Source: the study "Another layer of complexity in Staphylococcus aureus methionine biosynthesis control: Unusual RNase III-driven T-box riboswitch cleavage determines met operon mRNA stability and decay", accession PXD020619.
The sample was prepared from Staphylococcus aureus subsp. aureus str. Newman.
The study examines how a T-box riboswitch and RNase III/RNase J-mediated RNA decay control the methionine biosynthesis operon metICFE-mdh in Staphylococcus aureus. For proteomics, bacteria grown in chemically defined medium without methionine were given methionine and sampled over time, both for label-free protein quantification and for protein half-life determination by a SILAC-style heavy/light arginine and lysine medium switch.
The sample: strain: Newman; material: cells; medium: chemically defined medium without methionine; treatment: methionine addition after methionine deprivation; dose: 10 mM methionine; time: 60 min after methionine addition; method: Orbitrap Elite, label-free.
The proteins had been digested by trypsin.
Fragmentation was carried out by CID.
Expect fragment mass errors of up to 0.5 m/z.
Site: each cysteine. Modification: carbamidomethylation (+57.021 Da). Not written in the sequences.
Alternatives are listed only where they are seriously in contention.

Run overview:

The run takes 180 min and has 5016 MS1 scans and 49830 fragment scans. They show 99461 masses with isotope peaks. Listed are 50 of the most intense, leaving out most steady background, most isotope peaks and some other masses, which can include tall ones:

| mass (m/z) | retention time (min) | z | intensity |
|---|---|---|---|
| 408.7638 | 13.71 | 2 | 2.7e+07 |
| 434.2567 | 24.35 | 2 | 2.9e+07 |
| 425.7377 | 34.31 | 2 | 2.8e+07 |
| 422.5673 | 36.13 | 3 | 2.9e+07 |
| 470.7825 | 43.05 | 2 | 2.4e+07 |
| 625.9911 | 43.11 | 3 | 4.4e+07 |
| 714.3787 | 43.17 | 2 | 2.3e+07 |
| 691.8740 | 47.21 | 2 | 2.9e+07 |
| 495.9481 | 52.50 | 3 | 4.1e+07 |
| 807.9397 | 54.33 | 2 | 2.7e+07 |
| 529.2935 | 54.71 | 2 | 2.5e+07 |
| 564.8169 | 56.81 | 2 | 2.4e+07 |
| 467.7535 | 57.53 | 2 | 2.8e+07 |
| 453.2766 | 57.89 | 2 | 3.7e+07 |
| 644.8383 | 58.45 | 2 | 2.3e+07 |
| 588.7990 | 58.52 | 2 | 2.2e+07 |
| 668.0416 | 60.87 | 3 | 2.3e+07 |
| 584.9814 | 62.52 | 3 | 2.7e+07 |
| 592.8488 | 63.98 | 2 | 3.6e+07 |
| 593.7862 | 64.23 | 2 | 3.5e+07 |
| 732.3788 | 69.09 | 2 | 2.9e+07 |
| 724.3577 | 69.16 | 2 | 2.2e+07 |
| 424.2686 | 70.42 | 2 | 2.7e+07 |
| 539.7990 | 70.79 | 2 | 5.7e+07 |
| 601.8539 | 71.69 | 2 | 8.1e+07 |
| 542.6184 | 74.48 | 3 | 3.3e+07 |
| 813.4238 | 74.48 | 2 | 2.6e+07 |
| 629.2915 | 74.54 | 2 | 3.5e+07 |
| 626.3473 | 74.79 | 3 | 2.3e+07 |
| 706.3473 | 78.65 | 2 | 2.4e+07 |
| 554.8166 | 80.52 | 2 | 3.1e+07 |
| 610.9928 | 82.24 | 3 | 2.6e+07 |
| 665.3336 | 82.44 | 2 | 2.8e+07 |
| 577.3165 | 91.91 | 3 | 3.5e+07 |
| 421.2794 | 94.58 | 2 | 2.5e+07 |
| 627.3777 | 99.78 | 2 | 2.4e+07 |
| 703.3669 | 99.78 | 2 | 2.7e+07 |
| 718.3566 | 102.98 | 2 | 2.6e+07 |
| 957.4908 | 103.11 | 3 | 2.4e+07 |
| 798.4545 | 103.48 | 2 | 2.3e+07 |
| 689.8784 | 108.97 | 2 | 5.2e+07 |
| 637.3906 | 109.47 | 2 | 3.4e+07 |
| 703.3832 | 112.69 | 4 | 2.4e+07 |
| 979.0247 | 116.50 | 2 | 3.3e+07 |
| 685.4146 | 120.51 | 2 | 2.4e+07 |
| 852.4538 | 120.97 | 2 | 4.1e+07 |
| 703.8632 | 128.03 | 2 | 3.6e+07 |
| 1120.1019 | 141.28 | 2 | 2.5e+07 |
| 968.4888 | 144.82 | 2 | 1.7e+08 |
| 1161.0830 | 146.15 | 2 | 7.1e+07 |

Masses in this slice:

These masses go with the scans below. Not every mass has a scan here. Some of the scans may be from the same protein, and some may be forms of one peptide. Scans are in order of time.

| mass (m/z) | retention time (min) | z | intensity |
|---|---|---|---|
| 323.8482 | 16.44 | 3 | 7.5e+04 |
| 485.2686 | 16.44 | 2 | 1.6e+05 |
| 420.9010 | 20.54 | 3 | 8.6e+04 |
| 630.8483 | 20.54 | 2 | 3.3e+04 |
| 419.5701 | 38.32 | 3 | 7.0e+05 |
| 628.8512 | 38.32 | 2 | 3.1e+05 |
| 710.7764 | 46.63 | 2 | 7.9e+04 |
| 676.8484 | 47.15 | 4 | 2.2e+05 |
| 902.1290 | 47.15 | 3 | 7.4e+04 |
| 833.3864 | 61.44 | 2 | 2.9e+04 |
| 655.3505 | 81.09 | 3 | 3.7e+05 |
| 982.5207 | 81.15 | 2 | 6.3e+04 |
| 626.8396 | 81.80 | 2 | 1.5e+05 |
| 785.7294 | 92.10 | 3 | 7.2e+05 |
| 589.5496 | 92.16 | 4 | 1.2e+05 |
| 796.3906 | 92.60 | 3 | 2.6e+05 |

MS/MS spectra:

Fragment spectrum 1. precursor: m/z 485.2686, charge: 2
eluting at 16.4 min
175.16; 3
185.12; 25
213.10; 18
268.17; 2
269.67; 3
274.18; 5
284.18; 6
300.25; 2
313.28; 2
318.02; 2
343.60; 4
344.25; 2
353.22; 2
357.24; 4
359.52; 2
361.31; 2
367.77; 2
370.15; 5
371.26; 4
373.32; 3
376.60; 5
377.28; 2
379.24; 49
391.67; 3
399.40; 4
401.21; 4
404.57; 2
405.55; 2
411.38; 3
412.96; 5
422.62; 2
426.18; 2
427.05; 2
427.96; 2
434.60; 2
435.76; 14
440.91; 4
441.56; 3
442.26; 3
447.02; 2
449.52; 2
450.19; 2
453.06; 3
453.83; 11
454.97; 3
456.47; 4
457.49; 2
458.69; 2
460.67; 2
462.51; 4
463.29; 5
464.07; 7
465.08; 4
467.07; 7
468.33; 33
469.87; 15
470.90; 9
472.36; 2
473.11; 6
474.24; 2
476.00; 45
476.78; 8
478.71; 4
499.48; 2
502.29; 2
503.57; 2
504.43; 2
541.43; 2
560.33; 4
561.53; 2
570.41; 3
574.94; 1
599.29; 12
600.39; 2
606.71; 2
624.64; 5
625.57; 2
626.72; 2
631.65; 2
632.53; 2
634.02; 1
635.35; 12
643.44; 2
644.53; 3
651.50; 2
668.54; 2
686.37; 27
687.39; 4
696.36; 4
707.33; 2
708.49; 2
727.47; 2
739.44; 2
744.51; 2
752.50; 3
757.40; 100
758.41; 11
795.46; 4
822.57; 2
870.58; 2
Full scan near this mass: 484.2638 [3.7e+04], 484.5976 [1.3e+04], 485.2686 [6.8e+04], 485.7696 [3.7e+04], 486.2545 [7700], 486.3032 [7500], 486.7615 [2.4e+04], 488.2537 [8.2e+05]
Candidate peptides:
- VIASMGHVR (firm, 99%)
Peak annotations: y7 (757.40) | y7(2+) (379.24) | parent-H2O(2+) (476.00) | y4 (468.33) | y6 (686.37) | a2 (185.12) | b2 (213.10) | y8(2+) (435.76) | y5 (599.29) | y7 M+1 (758.41) | b3 (284.18) | y2 (274.18) | b7 (696.36) | y6 M+1 (687.39) | b8 (795.46) | b4 (371.26) | y3 (411.38) | y1 (175.16) | y5 M+1 (600.39)

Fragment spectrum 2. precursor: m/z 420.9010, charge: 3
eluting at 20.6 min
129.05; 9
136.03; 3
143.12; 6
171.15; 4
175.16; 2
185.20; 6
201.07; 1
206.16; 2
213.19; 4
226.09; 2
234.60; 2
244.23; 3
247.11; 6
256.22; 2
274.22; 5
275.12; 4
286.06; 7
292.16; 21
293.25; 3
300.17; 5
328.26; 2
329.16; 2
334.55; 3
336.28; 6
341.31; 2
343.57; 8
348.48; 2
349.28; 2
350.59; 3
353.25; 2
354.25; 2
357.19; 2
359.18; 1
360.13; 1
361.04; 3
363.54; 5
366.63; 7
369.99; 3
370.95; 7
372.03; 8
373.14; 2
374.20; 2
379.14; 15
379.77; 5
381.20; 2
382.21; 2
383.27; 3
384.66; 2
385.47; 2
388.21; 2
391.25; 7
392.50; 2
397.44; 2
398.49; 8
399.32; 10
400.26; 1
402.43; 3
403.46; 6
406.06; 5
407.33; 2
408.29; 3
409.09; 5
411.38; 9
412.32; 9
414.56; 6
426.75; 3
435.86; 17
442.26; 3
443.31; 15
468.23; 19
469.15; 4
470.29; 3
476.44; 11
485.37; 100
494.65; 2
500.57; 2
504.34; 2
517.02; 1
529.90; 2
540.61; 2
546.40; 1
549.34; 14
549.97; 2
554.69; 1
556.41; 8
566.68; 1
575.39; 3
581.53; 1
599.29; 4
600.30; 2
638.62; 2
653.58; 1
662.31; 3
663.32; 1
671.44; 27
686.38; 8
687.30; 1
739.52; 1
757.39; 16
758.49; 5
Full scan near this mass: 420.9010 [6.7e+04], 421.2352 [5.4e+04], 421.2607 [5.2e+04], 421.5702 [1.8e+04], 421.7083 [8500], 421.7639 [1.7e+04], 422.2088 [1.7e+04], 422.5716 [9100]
Relative to scan 1, this peptide measures about 291.16 Da heavier. The peaks in common include scan 1's y2, y3, y4, y5, y6, y7, y7(2+) and y8(2+). Shifted by that mass: scan 1's b3 to 575.39 (b5 here), b4 to 662.31 (b6 here).
Candidate peptides:
- YKVIASMGHVR (firm, 99%)
Peak annotations: y9(2+) (485.37) | b2 (292.16) | y4 (468.23) | y8(2+) (435.86) | y7 (757.39) | y7(2+) (379.14) | y10(2+) (549.34) | y3 (411.38) | y6 (686.38) | b3 (391.25) | y7 M+1 (758.49) | y2 (274.22) | y5(2+) (300.17) | y5 (599.29) | y4 M+1 (469.15) | b5 (575.39) | b6 (662.31) | y5 M+1 (600.30) | b3-NH3 (374.20) | y1 (175.16) | b6 M+1 (663.32) | y6 M+1 (687.30)

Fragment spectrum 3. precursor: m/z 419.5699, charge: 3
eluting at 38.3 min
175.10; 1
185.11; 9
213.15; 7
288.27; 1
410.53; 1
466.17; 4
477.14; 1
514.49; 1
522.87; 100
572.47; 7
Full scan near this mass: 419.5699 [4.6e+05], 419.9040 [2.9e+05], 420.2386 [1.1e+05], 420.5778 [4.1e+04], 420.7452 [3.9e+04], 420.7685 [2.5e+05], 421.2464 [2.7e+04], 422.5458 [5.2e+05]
Candidate peptides:
- LVIDRENEIR (firm, 99%)
Peak annotations: y8(2+) (522.87) | a2 (185.11) | y9(2+) (572.47) | b2 (213.15) | y7(2+) (466.17) | y1 (175.10)

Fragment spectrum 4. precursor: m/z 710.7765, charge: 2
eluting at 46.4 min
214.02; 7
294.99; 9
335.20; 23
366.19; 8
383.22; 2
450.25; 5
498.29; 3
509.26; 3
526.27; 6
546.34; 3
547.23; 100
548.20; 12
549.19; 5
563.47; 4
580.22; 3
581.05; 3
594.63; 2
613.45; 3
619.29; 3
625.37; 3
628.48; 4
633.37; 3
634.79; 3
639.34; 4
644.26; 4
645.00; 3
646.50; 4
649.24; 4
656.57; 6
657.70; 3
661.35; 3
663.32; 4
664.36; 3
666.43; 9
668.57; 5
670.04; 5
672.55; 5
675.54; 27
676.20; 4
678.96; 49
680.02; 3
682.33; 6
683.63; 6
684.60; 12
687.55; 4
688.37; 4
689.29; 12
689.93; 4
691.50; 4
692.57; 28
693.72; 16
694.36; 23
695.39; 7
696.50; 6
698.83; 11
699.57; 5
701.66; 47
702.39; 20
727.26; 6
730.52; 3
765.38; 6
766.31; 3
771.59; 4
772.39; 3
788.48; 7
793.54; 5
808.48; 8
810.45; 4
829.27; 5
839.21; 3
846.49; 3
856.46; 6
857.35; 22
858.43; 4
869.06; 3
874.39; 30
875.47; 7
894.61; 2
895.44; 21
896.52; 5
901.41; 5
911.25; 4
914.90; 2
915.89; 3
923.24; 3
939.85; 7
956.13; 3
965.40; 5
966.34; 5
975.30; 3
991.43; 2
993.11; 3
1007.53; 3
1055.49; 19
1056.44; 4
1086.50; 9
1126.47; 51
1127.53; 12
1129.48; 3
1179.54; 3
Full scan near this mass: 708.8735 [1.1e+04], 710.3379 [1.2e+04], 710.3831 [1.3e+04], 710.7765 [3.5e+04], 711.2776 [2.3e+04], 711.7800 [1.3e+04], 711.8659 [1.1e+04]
Candidate peptides:
- FM[Oxidation]ACSNFPDCR (firm, 99%)
Peak annotations: y4 (547.23) | y9 (1126.47) | parent-H2O(2+) (701.66) | b7 (874.39) | y5 (694.36) | y2 (335.20) | b7-NH3 (857.35) | y7 (895.44) | y8 (1055.49) | y9 M+1 (1127.53) | y4 M+1 (548.20) | b2 (294.99) | b9 (1086.50) | y6 (808.48) | b3 (366.19) | y5 M+1 (695.39) | b7 M+1 (875.47) | b7-H2O (856.46) | b4 (526.27) | b6 (727.26) | y3 (450.25) | y7 M+1 (896.52) | b7-NH3 M+1 (858.43) | y8 M+1 (1056.44) | a4 (498.29)

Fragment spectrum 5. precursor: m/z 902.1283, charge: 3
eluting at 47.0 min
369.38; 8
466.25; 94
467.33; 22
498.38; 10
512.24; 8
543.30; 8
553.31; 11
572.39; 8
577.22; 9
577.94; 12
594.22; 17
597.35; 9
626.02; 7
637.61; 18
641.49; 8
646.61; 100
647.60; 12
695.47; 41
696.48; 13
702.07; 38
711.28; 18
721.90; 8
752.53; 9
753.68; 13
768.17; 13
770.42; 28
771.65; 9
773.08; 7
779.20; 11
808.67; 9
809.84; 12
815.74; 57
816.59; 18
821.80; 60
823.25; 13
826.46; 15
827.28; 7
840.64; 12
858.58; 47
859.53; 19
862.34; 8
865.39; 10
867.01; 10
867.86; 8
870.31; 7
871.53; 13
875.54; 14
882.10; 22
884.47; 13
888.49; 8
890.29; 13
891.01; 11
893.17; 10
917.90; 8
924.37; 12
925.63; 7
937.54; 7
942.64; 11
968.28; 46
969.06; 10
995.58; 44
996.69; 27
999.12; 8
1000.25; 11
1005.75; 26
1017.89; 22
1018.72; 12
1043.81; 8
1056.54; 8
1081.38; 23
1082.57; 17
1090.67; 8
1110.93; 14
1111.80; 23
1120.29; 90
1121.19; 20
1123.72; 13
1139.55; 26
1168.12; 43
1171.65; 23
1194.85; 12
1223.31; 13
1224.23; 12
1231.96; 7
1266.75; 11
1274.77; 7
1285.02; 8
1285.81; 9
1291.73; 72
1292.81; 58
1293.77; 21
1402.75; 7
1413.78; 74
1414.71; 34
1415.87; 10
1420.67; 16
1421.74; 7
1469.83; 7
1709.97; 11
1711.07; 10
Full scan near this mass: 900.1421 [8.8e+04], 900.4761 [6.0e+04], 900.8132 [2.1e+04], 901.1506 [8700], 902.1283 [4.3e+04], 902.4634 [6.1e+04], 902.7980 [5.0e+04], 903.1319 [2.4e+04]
Candidate peptides:
- LEQGDKVTATQIEPAQHYTQPPPR (firm, 99%)
Peak annotations: y11(2+) (646.61) | y4 (466.25) | b20(2+) (1120.29) | b13 (1413.78) | y11 (1291.73) | y22(3+) (821.80) | y11 M+1 (1292.81) | y7 (858.58) | y17(2+) (968.28) | y8 (995.58) | y6 (695.47) | y12-H2O(2+) (702.07) | b13 M+1 (1414.71) | b7 (770.42) | y8 M+1 (996.69) | b18(2+) (1005.75) | b11 (1171.65) | y4 M+1 (467.33) | y15(2+) (882.10) | y18(2+) (1017.89) | y7 M+1 (859.53) | y12 (1420.67) | y9 (1123.72) | y6 M+1 (696.48) | b8 (871.53) | b17(2+) (924.37) | b12-H2O (1266.75) | b16 (1709.97) | b9 (942.64) | y8(2+) (498.38) | b16 M+1 (1711.07) | b7-H2O (752.53) | b5 (543.30) | y13(3+) (512.24) | y3 (369.38) | y22(2+) (1231.96) | y12 M+1 (1421.74) | b9-NH3 (925.63) | y12-H2O (1402.75) | y11-NH3 (1274.77)

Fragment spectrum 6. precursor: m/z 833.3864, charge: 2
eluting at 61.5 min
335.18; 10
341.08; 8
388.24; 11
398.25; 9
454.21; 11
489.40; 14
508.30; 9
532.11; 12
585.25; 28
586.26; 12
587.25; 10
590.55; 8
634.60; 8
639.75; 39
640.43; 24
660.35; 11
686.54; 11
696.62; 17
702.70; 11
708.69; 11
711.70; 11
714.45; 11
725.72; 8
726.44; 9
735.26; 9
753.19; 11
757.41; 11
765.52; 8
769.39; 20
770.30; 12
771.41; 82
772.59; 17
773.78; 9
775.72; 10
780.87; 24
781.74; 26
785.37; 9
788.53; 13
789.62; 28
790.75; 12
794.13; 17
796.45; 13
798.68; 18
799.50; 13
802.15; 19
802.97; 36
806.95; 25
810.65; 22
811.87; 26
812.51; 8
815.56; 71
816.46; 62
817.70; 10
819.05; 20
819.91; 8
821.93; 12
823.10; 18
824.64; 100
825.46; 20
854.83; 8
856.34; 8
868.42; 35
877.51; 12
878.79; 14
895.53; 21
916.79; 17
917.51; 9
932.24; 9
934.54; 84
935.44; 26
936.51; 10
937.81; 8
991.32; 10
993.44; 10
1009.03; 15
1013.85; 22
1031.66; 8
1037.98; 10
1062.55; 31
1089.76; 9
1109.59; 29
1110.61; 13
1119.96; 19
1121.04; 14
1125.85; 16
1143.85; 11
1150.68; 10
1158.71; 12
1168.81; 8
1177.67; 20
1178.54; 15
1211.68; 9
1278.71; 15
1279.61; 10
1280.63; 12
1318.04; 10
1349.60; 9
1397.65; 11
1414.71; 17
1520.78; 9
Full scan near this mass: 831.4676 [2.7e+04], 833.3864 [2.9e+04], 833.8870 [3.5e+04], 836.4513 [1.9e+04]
Candidate peptides:
- [Gln->pyro-Glu]-QYITDKYGESYTSK (firm, 99%)
Peak annotations: parent-H2O(2+) (824.64) | y8 (934.54) | y7 (771.41) | y11(2+) (639.75) | y9 (1062.55) | b7 (895.53) | y10 (1177.67) | y7 M+1 (772.59) | b12-H2O (1414.71) | y12(2+) (696.62) | y11 (1278.71) | y10 M+1 (1178.54) | b4 (489.40) | b7-H2O (877.51) | b3 (388.24) | y6 or b6-H2O (714.45) | b10-H2O (1150.68) | y11 M+1 (1279.61) | y3 (335.18) | y8-NH3 (917.51) | b10 (1168.81)

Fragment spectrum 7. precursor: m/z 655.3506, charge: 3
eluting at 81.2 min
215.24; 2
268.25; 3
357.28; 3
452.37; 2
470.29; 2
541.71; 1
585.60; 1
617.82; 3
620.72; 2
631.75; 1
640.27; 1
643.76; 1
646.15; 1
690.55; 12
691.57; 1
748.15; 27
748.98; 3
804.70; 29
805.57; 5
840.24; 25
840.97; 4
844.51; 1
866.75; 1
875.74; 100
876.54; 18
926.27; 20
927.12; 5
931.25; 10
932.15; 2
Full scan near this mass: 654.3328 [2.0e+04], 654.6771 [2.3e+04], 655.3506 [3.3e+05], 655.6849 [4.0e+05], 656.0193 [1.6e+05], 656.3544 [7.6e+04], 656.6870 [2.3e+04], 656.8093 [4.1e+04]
Candidate peptides:
- ITAALDGDQFEITNVTKK (good, 90%)
Peak annotations: y16(2+) (875.74) | y14(2+) (804.70) | y13(2+) (748.15) | y15(2+) (840.24) | y17(2+) (926.27) | y6 or y12(2+) (690.55) | b4 (357.28) | y17(3+) (617.82) | b3-H2O (268.25) | b2 (215.24)

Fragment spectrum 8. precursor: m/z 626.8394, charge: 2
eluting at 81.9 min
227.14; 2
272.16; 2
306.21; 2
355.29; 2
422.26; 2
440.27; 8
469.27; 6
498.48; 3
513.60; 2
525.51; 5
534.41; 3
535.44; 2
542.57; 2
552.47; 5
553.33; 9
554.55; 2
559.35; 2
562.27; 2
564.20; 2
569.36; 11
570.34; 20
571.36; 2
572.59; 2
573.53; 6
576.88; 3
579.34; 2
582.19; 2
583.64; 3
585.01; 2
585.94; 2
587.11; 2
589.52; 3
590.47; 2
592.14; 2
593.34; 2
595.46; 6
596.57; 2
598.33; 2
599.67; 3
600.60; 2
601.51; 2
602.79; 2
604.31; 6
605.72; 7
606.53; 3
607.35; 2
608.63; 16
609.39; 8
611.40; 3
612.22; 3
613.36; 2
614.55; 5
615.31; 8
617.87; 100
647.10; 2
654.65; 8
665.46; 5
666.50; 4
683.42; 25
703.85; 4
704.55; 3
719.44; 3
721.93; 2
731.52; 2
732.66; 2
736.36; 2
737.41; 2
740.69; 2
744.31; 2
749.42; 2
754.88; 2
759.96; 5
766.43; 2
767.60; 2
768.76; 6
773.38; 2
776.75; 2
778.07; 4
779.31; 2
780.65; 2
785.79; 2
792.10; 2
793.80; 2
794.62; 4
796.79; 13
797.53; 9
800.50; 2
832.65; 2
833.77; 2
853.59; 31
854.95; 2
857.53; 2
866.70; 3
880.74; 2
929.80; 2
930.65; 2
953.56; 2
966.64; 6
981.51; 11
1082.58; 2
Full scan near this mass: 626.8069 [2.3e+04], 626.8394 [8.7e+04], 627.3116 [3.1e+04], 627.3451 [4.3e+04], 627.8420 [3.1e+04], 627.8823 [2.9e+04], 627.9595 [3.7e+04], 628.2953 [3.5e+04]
Candidate peptides:
- QGTIGLITYMR (firm, 99%)
Peak annotations: parent-H2O(2+) (617.87) | y7 (853.59) | y5 or b7 (683.42) | y4 or b6 (570.34) | b6-NH3 or y4-NH3 (553.33) | b5-NH3 (440.27) | y3 (469.27) | y8 (966.64) | y9(2+) (534.41) | y2 (306.21)

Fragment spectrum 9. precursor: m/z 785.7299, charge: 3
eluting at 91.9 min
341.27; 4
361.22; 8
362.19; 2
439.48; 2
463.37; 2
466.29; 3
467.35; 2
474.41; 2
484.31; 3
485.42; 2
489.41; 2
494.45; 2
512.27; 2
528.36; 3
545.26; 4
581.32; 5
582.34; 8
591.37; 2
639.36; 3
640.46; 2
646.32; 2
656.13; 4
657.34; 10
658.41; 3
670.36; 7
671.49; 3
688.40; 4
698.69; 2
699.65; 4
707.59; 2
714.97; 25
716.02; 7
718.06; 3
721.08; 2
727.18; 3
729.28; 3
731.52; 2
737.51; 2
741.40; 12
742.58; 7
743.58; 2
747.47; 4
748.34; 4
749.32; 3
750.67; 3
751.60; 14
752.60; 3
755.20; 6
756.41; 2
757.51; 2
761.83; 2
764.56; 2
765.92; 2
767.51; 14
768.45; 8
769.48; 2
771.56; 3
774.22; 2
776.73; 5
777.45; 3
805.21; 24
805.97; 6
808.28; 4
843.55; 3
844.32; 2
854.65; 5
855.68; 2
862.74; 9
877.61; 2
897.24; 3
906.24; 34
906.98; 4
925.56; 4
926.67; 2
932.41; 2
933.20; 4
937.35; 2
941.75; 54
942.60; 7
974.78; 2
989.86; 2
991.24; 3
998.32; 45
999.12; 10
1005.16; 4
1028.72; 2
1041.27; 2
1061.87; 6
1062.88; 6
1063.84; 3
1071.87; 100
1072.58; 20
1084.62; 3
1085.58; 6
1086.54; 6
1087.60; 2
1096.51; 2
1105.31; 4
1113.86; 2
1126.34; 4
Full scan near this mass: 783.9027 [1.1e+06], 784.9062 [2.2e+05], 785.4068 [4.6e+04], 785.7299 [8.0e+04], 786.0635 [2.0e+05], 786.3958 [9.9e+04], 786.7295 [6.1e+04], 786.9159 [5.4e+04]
Candidate peptides:
- NVFLASDPDREGEAIAWHLSK (firm, 99%)
Peak annotations: y19(2+) (1071.87) | y17(2+) (941.75) | y18(2+) (998.32) | y16(2+) (906.24) | y19(3+) (714.97) | y14(2+) (805.21) | b14(2+) (751.60) | y6 (741.40) | y15(2+) (862.74) | b3 (361.22) | y5 (670.36) | y6 M+1 (742.58) | b5 (545.26) | y8 (925.56) | y5 M+1 (671.49) | y4 (484.31) | b3 M+1 (362.19) | b4 (474.41) | y8 M+1 (926.67)

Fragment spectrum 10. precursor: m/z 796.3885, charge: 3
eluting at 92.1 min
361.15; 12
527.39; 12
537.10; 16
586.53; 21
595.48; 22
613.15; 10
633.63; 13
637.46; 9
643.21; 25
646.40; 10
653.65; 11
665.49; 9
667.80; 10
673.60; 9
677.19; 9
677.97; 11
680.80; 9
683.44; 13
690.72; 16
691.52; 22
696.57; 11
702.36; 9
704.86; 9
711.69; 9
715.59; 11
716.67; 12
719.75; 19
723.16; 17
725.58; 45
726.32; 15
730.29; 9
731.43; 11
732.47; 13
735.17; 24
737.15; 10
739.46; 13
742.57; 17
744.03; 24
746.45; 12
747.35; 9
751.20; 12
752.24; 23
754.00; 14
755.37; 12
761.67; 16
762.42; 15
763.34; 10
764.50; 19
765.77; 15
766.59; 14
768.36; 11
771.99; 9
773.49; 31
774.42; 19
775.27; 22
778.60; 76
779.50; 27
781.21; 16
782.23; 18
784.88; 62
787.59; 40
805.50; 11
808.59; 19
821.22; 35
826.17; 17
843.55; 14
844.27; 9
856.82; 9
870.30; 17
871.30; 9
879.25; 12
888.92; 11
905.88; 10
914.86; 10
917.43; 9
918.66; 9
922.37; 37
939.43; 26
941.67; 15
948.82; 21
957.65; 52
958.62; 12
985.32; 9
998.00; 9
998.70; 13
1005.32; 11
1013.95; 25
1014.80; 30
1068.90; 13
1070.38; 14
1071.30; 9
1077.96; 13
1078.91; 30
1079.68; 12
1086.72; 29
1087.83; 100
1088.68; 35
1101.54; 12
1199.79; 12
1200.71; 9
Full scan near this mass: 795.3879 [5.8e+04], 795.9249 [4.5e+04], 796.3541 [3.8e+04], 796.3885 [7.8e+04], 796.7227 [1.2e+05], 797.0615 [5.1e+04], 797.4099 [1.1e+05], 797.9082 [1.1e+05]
Compared with scan 9, the neutral mass is about 31.98 Da heavier. Recurring here: that scan's b3. Shifted by that mass, divided by the ion's charge: that scan's y5 to 702.36, y6 to 773.49, y8 to 957.65, y14(2+) to 821.22, y16(2+) to 922.37.
Candidate peptides:
- NVFLASDPDREGEAIAW[Dioxidation]HLSK (fair, 80%)
- something else (speculative, 20%)
Peak annotations: y19(2+) (1087.83) | y8 (957.65) | y19(3+) (725.58) | y16(2+) (922.37) | y14(2+) (821.22) | y6 (773.49) | y9 (1086.72) | y6 M+1 (774.42) | b16(2+) (843.55) | b3 (361.15) | y8 M+1 (958.62) | y5 (702.36)

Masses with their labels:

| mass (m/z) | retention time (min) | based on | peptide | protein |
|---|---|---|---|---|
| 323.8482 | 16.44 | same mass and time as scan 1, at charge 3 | VIASMGHVR | topA |
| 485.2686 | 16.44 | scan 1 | VIASMGHVR | topA |
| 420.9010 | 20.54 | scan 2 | YKVIASMGHVR | topA |
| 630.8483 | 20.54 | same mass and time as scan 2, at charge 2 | YKVIASMGHVR | topA |
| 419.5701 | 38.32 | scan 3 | LVIDRENEIR | topA |
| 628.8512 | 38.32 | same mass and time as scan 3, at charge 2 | LVIDRENEIR | topA |
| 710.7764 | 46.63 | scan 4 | FM[Oxidation]ACSNFPDCR | topA |
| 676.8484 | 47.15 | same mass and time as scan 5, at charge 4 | LEQGDKVTATQIEPAQHYTQPPPR | topA |
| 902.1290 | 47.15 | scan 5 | LEQGDKVTATQIEPAQHYTQPPPR | topA |
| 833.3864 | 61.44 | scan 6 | [Gln->pyro-Glu]-QYITDKYGESYTSK | topA |
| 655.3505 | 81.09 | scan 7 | ITAALDGDQFEITNVTKK | topA |
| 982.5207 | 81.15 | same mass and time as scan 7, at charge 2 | ITAALDGDQFEITNVTKK | topA |
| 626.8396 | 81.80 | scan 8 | QGTIGLITYMR | topA |
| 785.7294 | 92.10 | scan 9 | NVFLASDPDREGEAIAWHLSK | topA |
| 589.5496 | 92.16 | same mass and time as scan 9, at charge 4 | NVFLASDPDREGEAIAWHLSK | topA |
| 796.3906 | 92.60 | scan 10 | NVFLASDPDREGEAIAW[Dioxidation]HLSK (uncertain) | topA, if the peptide is right |

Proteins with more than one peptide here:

- Scans 1, 2, 3, 4, 5, 6, 7, 8 and 9: 9 peptides of DNA topoisomerase 1 (topA, Q99UM1). These scans cover residues 25-35, 76-96, 174-183, 227-244, 290-300, 316-329, 434-457 and 594-604 of its 689 residues. Scan 10 may belong here too.